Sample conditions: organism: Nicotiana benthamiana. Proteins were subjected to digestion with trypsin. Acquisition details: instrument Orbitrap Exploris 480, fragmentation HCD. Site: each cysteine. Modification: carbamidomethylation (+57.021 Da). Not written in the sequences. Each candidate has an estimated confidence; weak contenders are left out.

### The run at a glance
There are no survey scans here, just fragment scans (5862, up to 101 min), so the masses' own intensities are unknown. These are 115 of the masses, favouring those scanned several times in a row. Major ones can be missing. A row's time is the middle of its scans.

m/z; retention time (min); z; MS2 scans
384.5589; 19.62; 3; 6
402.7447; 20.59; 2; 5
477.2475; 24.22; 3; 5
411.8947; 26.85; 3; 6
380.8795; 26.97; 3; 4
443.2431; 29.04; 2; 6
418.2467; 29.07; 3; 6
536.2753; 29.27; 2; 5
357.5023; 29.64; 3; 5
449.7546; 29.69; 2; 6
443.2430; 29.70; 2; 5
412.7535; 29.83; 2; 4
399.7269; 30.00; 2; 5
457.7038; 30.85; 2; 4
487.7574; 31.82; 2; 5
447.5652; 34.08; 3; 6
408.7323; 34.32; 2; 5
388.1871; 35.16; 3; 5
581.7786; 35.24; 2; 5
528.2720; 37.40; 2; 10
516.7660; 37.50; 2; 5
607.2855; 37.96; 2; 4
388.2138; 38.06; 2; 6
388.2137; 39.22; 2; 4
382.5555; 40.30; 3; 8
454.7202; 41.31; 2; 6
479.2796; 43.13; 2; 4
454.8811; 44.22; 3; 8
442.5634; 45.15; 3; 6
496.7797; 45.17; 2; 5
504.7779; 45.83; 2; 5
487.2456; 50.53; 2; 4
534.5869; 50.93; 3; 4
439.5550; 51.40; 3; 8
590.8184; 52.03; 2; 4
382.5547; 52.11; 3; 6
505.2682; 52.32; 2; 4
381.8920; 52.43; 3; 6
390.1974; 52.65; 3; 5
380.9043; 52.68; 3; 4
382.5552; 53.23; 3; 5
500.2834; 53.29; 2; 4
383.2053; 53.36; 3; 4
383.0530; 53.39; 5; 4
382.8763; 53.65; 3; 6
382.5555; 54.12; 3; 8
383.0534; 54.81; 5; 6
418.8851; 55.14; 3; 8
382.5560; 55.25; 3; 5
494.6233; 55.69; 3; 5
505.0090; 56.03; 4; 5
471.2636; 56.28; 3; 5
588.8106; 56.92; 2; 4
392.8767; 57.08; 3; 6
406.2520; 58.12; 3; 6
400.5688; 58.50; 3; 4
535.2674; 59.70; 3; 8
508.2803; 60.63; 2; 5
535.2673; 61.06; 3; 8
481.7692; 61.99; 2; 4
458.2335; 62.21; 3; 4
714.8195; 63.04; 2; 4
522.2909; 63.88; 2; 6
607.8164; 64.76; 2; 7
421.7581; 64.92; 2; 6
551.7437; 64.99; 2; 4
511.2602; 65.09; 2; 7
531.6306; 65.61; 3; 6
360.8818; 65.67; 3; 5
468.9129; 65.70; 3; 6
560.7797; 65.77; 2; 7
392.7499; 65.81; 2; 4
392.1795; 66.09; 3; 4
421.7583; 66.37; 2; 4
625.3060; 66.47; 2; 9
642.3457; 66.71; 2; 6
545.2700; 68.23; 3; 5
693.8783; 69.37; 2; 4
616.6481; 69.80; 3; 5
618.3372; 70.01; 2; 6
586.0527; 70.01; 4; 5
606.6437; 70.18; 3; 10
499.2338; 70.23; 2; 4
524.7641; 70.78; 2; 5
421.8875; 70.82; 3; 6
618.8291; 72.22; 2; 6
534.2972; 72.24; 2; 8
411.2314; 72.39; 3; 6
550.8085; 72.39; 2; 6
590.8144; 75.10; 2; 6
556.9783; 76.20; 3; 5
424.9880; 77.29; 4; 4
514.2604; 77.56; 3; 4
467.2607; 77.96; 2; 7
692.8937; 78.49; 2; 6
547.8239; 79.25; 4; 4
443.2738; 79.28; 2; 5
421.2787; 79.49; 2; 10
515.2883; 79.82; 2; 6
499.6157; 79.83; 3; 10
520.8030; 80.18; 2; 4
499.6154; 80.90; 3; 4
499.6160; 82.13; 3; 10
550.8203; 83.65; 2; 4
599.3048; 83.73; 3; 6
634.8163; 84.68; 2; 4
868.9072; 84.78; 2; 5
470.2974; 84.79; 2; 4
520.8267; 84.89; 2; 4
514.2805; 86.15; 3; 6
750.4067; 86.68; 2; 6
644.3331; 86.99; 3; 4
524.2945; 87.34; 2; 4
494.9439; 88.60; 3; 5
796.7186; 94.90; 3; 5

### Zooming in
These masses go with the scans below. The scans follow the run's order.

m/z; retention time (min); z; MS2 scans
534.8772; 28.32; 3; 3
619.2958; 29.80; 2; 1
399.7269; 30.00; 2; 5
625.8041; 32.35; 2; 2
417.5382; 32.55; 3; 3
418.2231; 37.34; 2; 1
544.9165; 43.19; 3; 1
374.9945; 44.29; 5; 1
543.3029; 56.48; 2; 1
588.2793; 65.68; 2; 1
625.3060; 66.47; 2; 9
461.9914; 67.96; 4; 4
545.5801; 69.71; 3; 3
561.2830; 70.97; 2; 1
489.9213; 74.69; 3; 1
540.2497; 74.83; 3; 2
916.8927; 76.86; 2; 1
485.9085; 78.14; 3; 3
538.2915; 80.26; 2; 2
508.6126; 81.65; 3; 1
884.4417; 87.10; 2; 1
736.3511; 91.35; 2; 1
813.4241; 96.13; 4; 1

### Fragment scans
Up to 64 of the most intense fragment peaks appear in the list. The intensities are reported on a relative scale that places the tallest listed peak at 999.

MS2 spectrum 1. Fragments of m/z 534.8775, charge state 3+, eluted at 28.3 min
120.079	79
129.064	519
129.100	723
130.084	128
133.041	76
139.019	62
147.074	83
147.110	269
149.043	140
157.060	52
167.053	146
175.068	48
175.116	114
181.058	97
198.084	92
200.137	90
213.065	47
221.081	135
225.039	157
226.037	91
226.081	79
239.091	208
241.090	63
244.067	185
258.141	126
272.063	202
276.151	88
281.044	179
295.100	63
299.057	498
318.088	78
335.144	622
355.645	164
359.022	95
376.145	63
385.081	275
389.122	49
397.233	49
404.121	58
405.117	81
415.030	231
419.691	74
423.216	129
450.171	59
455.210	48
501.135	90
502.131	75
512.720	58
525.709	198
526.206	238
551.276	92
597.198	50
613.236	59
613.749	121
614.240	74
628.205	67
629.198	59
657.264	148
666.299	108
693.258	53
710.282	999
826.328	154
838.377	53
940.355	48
Fragment assignments: 175.116: y1 +R, 335.144: y2 +C, 450.171: y3 +D, 613.236: y4 +Y, 710.282: y5 +P, 355.645: y5++, 838.377: y6 +K, 419.691: y6++, 455.210: y7++ +A, 512.720: y8++ +D, 613.749: y10++ +SD, 657.264: y11++ +S, 693.258: y5-NH3, 272.063: b2-H2O, 318.088: internal SDD, 376.145: internal PYD, 389.122: internal SDDA, 405.117: internal SSDD, 133.041: immonium C(cam)
Candidates:
#1 ECSSDDAKPYDCR (firm, 99%)

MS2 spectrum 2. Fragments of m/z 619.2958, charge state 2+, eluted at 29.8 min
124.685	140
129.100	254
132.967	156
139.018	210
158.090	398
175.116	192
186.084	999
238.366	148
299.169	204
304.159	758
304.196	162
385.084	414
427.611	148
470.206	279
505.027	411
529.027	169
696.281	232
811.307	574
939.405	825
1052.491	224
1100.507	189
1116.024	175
Fragment assignments: 175.116: y1 +R, 304.159: y2 +E, 696.281: y5 +NYD, 811.307: y6 +D, 939.405: y7 +K, 470.206: y7++, 1052.491: y8 +I, 186.084: b2 +NA, 299.169: b3 +I, 158.090: a2
Candidates:
#1 NAIKDNYDER (firm, 99%)

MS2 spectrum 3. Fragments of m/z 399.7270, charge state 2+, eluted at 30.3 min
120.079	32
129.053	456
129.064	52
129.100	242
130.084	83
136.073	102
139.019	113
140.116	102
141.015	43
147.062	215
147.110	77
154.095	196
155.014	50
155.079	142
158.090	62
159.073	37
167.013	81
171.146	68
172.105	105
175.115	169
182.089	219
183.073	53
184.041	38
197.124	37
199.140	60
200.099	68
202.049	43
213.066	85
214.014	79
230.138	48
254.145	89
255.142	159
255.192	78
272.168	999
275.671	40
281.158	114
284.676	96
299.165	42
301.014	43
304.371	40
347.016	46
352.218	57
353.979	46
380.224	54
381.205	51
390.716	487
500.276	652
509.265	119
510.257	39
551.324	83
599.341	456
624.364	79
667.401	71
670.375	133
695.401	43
Fragment assignments: 175.115: y1 +R, 272.168: y2 +P, 500.276: y4 +VE, 599.341: y5 +V, 670.375: y6 +A, 200.099: b2 +QA, 299.165: b3 +V, 158.090: y1-NH3, 255.142: y2-NH3, 182.089: b2-H2O, 183.073: b2-NH3, 281.158: b3-H2O, 380.224: b4-H2O, 381.205: b4-NH3, 509.265: b5-H2O, 172.105: a2, 390.716: p-H2O++, 171.146: internal VV-CO, 199.140: internal VV
Candidates:
#1 QAVVEPR (good, 90%)

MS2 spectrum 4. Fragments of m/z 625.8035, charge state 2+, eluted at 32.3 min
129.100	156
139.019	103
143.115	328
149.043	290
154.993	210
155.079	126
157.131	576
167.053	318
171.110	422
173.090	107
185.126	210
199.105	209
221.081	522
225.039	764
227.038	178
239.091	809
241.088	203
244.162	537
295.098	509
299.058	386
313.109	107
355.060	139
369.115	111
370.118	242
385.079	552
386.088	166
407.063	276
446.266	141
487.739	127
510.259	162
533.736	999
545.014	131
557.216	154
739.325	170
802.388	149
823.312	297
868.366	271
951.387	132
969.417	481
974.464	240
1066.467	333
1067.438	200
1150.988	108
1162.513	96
Fragment assignments: 244.162: y2 +PK, 510.259: y4 +EH, 739.325: y6 +ND, 868.366: y7 +E, 969.417: y8 +T, 1066.467: y9 +P, 533.736: y9++, 185.126: b2 +AL, 129.100: y1-H2O, 1162.513: y10-NH3, 157.131: a2
Candidates:
#1 ALPTENDEHPK (firm, 99%)

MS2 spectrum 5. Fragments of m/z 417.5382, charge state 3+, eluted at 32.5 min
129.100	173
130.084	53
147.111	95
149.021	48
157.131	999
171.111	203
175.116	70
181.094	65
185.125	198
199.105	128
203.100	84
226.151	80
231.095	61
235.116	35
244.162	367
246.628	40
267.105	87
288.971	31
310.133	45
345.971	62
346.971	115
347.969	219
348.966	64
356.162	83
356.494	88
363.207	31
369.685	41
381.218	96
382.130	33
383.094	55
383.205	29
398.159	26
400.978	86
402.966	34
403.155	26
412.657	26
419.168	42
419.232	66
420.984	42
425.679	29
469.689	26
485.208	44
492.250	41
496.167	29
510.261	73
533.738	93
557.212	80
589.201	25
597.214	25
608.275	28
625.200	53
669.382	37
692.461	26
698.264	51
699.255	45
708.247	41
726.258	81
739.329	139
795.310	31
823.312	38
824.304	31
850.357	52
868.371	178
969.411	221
The same neutral mass as scan 4, in a different charge state and at about the same time. Shared peaks include that scan's b2, y2, y4, y6, y7, y8 and y9++.
Fragment assignments: 147.111: y1 +K, 244.162: y2 +P, 381.218: y3 +H, 510.261: y4 +E, 739.329: y6 +ND, 868.371: y7 +E, 969.411: y8 +T, 485.208: y8++, 533.738: y9++ +P, 356.162: y9+++, 185.125: b2 +AL, 129.100: y1-H2O, 130.084: y1-NH3, 226.151: y2-H2O, 363.207: y3-H2O, 492.250: y4-H2O, 246.628: y4-H2O++, 850.357: y7-H2O, 425.679: y7-H2O++, 157.131: a2, 171.111: internal PT-CO, 181.094: internal PT-H2O, 199.105: internal PT, 203.100: internal TE-CO, 231.095: internal TE, 235.116: internal HP, 267.105: internal EH, 382.130: internal DEH, 557.212: internal PTEND, 356.494: y9+++ iso1
Candidates:
#1 ALPTENDEHPK (firm, 99%)

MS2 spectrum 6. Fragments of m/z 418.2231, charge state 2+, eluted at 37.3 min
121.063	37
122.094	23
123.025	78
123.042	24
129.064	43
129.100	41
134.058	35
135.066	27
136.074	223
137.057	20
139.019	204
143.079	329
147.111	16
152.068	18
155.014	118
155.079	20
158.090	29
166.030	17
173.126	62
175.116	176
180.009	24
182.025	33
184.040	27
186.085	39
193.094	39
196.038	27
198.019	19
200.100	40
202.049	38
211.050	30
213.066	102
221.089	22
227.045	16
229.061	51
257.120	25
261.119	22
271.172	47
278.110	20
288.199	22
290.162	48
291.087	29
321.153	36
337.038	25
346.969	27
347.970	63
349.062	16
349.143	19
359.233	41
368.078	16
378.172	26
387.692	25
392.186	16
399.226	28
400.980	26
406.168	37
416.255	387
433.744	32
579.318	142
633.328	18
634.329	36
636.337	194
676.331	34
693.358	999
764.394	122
Fragment assignments: 175.116: y1 +R, 288.199: y2 +I, 359.233: y3 +A, 416.255: y4 +G, 579.318: y5 +Y, 290.162: y5++, 636.337: y6 +G, 693.358: y7 +G, 764.394: y8 +A, 143.079: b2 +AA, 200.100: b3 +G, 257.120: b4 +G, 158.090: y1-NH3, 271.172: y2-NH3, 399.226: y4-NH3, 676.331: y7-NH3, 129.064: internal AG, 186.085: internal AGG, 193.094: internal GY-CO, 221.089: internal GY, 278.110: internal GGY, 349.143: internal AGGY, 136.074: immonium Y
Candidates:
#1 AAGGYGAIR (firm, 99%)

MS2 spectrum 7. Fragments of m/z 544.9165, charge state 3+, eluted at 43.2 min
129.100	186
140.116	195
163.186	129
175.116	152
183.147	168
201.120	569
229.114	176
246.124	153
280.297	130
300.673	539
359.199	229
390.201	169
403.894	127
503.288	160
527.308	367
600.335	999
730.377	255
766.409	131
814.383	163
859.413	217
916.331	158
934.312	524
Fragment assignments: 175.116: y1 +R, 390.201: y3 +SQ, 503.288: y4 +I, 600.335: y5 +P, 300.673: y5++, 934.312: b8, 201.120: internal IS
Candidates:
#1 KTEDDDDDVPISQR (good, 90%)

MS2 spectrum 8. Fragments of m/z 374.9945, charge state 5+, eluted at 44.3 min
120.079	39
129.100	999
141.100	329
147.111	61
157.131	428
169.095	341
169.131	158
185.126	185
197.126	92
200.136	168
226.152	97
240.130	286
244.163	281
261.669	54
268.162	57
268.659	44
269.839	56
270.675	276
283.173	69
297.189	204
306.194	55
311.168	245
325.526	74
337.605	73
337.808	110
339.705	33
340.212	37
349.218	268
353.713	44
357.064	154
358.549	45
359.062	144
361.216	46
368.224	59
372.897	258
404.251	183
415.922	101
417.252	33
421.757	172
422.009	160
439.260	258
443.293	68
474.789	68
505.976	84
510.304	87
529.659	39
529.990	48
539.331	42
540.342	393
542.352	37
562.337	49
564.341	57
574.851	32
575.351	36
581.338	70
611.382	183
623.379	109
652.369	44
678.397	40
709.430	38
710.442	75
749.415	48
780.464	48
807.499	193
Fragment assignments: -
Candidates: no confident match

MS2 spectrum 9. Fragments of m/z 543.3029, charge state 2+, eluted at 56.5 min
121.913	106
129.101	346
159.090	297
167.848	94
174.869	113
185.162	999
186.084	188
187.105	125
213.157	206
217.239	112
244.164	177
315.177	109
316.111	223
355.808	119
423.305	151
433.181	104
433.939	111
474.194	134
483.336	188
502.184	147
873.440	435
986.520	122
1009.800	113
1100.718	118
Fragment assignments: 244.164: y2 +PK, 873.440: y7, 986.520: y8 +I, 213.157: b2 +VI, 129.101: y1-H2O, 185.162: a2, 316.111: internal ADE, 159.090: immonium W
Candidates:
#1 VIADEWKPK (good, 90%)

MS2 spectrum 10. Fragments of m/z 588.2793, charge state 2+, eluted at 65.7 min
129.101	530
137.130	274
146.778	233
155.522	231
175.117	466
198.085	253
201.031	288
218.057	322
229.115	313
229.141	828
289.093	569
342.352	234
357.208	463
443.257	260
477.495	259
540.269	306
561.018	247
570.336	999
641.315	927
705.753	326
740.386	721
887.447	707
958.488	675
Fragment assignments: 175.117: y1 +R, 540.269: y4 +YTT, 641.315: y5 +T, 740.386: y6 +V, 887.447: y7 +F, 958.488: y8 +A, 218.057: b2 +GC, 289.093: b3 +A
Candidates:
#1 GCAFVTYTTR (firm, 99%)

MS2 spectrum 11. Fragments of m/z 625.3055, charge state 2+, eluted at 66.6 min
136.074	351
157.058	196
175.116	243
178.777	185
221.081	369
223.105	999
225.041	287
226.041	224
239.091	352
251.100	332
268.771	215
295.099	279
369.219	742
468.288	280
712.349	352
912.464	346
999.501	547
Fragment assignments: 175.116: y1 +R, 369.219: y3 +PP, 468.288: y4 +V, 712.349: y6 +DE, 912.464: y8 +SL, 999.501: y9 +S, 251.100: b2 +SY, 223.105: a2, 136.074: immonium Y
Candidates:
#1 SYSSLDEVPPR (firm, 99%)

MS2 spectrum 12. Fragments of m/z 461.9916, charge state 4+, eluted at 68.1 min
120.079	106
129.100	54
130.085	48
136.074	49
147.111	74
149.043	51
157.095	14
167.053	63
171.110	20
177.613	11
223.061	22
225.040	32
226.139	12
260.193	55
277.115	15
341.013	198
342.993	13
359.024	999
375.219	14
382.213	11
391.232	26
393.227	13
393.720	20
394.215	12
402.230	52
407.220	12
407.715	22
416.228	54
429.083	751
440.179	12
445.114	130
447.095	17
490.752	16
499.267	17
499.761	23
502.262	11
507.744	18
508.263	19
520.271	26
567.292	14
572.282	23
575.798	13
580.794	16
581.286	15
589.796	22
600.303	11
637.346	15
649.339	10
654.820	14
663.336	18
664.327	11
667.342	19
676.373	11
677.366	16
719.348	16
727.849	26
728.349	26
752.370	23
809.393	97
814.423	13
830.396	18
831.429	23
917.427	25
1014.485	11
Fragment assignments: 147.111: y1 +K, 260.193: y2 +I, 391.232: y3 +M, 520.271: y4 +E, 667.342: y5 +F, 830.396: y6 +Y, 917.427: y7 +S, 1014.485: y8 +P, 507.744: y8++, 416.228: b7++, 508.263: b9++ +PS, 589.796: b10++ +Y, 663.336: b11++ +F, 727.849: b12++ +E, 129.100: y1-H2O, 130.085: y1-NH3, 502.262: y4-H2O, 649.339: y5-H2O, 382.213: b3-NH3, 676.373: b6-H2O, 677.366: b6-NH3, 814.423: b7-NH3, 407.220: b7-H2O++, 407.715: b7-NH3++, 499.267: b9-H2O++, 499.761: b9-NH3++, 580.794: b10-H2O++, 581.286: b10-NH3++, 654.820: b11-NH3++, 719.348: b12-NH3++, 440.179: internal YFE, 120.079: immonium F, 136.074: immonium Y, 728.349: b12++ iso1
Candidates:
#1 KRNPPTHPSYFEMIK (firm, 99%)

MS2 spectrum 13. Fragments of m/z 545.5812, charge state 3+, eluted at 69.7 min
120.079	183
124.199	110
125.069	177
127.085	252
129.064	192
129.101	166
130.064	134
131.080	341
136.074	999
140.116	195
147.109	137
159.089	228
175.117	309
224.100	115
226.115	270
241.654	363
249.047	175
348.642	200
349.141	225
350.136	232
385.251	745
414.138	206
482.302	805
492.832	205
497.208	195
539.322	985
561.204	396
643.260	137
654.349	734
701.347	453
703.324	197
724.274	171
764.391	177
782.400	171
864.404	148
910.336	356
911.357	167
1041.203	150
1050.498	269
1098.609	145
Fragment assignments: 175.117: y1 +R, 385.251: y3 +PL, 482.302: y4 +P, 241.654: y4++, 539.322: y5 +G, 654.349: y6 +D, 782.400: y8 +GA, 414.138: b3 +M(ox)EH, 561.204: b4 +F, 910.336: b7 +YEG, 764.391: y8-H2O, 497.208: b4-CH4SO, 129.064: internal GA, 120.079: immonium F, 136.074: immonium Y
Candidates:
#1 M(ox)EHFYEGADGPPLR (firm, 98%)

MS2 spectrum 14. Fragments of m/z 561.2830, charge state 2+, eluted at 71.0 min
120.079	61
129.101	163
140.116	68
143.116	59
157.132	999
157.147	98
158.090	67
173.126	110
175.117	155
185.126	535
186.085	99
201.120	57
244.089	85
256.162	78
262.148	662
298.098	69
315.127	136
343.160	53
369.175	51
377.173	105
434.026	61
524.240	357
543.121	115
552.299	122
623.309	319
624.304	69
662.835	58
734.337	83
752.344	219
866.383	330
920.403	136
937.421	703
Fragment assignments: 175.117: y1 +R, 262.148: y2 +S, 377.173: y3 +D, 524.240: y4 +F, 623.309: y5 +V, 752.344: y6 +E, 866.383: y7 +N, 937.421: y8 +A, 185.126: b2 +AI, 256.162: b3 +A, 158.090: y1-NH3, 734.337: y6-H2O, 920.403: y8-NH3, 157.132: a2, 186.085: internal AN, 244.089: internal NE, 315.127: internal ANE, 120.079: immonium F
Candidates:
#1 AIANEVFDSR (firm, 99%)

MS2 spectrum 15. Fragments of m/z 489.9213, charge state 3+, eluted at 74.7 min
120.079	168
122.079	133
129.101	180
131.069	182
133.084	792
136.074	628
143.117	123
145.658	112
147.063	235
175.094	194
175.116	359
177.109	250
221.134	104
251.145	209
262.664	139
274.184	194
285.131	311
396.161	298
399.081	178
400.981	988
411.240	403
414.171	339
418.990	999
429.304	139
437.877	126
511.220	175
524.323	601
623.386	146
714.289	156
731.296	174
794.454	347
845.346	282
Fragment assignments: 175.116: y1 +R, 274.184: y2 +V, 411.240: y3 +H, 524.323: y4 +L, 262.664: y4++, 623.386: y5 +V, 794.454: y7 +GN, 285.131: b2 +HF, 414.171: b3 +E, 511.220: b4 +P, 845.346: b7 +YGN, 396.161: b3-H2O, 251.145: internal LH, 120.079: immonium F, 136.074: immonium Y
Candidates:
#1 HFEPYGNVLHVR (firm, 99%)

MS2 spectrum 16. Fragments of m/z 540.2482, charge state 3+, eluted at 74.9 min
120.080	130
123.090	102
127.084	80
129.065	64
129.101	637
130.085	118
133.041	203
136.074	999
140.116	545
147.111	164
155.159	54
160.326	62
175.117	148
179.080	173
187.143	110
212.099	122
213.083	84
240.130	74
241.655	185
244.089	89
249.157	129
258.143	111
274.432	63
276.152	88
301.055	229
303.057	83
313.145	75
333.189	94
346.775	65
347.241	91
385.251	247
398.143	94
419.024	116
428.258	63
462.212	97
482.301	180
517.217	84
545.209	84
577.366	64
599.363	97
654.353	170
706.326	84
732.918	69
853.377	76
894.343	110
Against scan 13, this peptide measures about 16.00 Da lighter. Shared peaks include scan 13's y1, y3, y4, y4++ and y6. Shifted by that mass: that scan's b3 to 398.143, b4 to 545.209, b7 to 894.343.
Fragment assignments: 175.117: y1 +R, 385.251: y3 +PL, 482.301: y4 +P, 241.655: y4++, 654.353: y6 +DG, 398.143: b3 +MEH, 545.209: b4 +F, 894.343: b7 +YEG, 517.217: a4, 244.089: internal GAD, 120.080: immonium F, 136.074: immonium Y
Candidates:
#1 MEHFYEGADGPPLR (firm, 99%)

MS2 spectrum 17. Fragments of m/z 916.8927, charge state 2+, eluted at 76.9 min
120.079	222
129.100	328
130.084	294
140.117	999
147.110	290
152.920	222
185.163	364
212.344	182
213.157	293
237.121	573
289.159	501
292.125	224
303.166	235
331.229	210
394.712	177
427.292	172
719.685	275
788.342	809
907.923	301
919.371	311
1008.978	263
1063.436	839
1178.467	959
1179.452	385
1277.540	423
Fragment assignments: 289.159: y2 +NR, 788.342: y7, 919.371: y8 +M, 1063.436: y10 +GS, 1178.467: y11 +D, 1277.540: y12 +V, 237.121: a2, 292.125: internal SGF, 120.079: immonium F
Candidates:
#1 TYSGFVDGSMPSEADNR (good, 90%)

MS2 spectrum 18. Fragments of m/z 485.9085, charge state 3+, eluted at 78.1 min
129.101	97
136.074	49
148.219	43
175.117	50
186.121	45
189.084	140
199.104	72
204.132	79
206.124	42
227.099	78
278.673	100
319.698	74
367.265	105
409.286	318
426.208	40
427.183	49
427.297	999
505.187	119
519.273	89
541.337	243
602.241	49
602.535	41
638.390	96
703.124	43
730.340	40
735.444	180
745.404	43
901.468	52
Fragment assignments: 175.117: y1 +R, 541.337: y5, 638.390: y6 +P, 319.698: y6++, 735.444: y7 +P, 189.084: a2, 505.187: internal PEYD, 602.241: internal PEYDP, 136.074: immonium Y
Candidates:
#1 SEPEYDPPPVGLR (good, 90%)

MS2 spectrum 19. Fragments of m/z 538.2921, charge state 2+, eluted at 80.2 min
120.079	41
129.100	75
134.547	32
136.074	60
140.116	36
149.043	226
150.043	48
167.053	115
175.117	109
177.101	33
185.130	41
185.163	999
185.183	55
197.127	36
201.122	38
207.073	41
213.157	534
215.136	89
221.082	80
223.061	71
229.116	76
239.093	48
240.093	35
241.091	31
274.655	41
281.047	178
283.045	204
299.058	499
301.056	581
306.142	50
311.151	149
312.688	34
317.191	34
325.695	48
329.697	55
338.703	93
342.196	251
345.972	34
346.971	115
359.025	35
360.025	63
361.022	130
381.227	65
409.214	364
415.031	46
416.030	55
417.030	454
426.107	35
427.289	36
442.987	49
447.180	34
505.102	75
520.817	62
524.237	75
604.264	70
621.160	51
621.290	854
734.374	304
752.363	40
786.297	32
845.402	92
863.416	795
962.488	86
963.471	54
Fragment assignments: 175.117: y1 +R, 409.214: y3 +AY, 524.237: y4 +D, 621.290: y5 +P, 311.151: y5++, 734.374: y6 +L, 863.416: y7 +E, 962.488: y8 +V, 213.157: b2 +LV, 342.196: b3 +E, 604.264: y5-NH3, 845.402: y7-H2O, 185.163: a2, 201.122: internal VE-CO, 229.116: internal VE, 447.180: internal PDAY, 136.074: immonium Y
Candidates:
#1 LVELPDAYR (firm, 99%)

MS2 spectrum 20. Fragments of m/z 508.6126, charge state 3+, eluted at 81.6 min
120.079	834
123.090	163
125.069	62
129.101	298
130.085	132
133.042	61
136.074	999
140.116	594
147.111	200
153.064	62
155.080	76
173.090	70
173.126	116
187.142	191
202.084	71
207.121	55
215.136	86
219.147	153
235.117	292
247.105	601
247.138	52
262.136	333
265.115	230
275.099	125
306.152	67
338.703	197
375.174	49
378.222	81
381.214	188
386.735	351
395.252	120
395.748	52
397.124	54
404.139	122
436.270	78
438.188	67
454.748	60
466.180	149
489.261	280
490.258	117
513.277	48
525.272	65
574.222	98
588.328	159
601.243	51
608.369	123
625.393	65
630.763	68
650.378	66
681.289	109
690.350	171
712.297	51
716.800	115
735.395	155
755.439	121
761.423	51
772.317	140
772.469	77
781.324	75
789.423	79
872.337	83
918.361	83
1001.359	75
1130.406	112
Fragment assignments: 147.111: y1 +K, 262.136: y2 +D, 489.261: y5 +GGL, 588.328: y6 +V, 735.395: y7 +F, 690.350: b5, 789.423: b6 +V, 129.101: y1-H2O, 130.085: y1-NH3, 761.423: a6, 120.079: immonium F
Candidates:
#1 RKEFEVFVGGLDK (firm, 99%)

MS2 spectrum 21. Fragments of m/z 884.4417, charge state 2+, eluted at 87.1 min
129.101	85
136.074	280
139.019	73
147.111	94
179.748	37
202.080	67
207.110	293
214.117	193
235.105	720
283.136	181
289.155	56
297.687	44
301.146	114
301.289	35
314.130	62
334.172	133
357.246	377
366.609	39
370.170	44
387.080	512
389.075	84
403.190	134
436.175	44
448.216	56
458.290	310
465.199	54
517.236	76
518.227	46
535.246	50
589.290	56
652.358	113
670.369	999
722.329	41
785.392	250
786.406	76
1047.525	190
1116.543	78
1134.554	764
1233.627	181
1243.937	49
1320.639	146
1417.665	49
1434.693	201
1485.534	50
Fragment assignments: 147.111: y1 +K, 357.246: y3 +PL, 458.290: y4 +T, 670.369: y6 +PD, 785.392: y7 +D, 1047.525: y9 +YV, 1134.554: y10 +S, 1233.627: y11 +V, 1434.693: y13 +NS, 235.105: b2 +YA, 334.172: b3 +V, 448.216: b4 +N, 535.246: b5 +S, 129.101: y1-H2O, 652.358: y6-H2O, 1116.543: y10-H2O, 1417.665: y13-NH3, 517.236: b5-H2O, 207.110: a2, 202.080: internal NS, 214.117: internal VN, 283.136: internal VNS-H2O, 301.146: internal VNS, 314.130: internal PDT, 136.074: immonium Y
Candidates:
#1 YAVNSVSYVDPDTPLK (firm, 99%)

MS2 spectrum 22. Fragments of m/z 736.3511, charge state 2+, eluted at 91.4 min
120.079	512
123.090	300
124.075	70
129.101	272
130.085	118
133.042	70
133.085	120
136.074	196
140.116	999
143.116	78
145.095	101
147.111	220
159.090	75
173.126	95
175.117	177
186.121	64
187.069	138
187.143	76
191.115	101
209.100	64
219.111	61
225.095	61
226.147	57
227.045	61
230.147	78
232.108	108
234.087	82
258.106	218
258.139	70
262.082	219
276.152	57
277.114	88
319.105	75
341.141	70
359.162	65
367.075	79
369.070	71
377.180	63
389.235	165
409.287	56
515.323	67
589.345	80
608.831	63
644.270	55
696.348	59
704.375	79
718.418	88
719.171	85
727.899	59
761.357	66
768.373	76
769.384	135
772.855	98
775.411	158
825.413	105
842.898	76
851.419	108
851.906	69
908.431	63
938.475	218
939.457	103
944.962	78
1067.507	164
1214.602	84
Fragment assignments: 147.111: y1 +K, 276.152: y2 +E, 389.235: y3 +L, 589.345: y5 +TV, 704.375: y6 +D, 775.411: y7 +A, 938.475: y8 +Y, 1067.507: y9 +E, 187.069: b2 +AD, 258.106: b3 +A, 129.101: y1-H2O, 130.085: y1-NH3, 258.139: y2-H2O, 120.079: immonium F, 136.074: immonium Y
Candidates:
#1 ADAFEYADTVLEK (firm, 99%)

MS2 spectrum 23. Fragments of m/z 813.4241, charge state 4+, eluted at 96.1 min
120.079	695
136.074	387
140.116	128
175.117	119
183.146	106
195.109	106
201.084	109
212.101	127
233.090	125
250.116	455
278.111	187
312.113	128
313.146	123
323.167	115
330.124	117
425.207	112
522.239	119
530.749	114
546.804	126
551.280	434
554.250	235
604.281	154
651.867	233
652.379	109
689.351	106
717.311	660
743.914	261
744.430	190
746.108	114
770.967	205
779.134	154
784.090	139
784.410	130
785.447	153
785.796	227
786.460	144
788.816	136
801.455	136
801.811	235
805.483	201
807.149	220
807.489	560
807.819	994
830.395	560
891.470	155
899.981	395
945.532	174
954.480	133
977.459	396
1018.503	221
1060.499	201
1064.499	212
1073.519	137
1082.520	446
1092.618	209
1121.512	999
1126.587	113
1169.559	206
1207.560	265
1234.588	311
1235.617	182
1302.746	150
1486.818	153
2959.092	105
Fragment assignments: 945.532: y10, 546.804: y11++ +F, 1302.746: y13 +PI, 651.867: y13++, 1486.818: y15 +PS, 743.914: y15++, 899.981: y18++ +PNT, 1126.587: y22++, 201.084: b2 +EA, 330.124: b3 +E, 891.470: y18-NH3++, 312.113: b3-H2O, 313.146: internal PNT, 323.167: internal PPQ, 120.079: immonium F
Candidates:
#1 EAEAPVGFTPPQLDPNTPSPIFGGSTGGLLRK (good, 90%)

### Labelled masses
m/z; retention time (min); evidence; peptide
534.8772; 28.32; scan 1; ECSSDDAKPYDCR
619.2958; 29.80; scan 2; NAIKDNYDER
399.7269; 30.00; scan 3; QAVVEPR
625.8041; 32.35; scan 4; ALPTENDEHPK
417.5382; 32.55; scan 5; ALPTENDEHPK
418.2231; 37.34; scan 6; AAGGYGAIR
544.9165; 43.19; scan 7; KTEDDDDDVPISQR
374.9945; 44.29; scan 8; unassigned
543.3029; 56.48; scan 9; VIADEWKPK
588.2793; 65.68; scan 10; GCAFVTYTTR
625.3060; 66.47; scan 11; SYSSLDEVPPR
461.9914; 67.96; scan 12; KRNPPTHPSYFEMIK
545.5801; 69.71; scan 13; M(ox)EHFYEGADGPPLR
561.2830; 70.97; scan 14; AIANEVFDSR
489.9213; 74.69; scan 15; HFEPYGNVLHVR
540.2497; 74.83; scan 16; MEHFYEGADGPPLR
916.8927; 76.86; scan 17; TYSGFVDGSMPSEADNR
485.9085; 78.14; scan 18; SEPEYDPPPVGLR
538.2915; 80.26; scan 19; LVELPDAYR
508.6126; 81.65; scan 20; RKEFEVFVGGLDK
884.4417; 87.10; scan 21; YAVNSVSYVDPDTPLK
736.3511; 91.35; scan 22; ADAFEYADTVLEK
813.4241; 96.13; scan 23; EAEAPVGFTPPQLDPNTPSPIFGGSTGGLLRK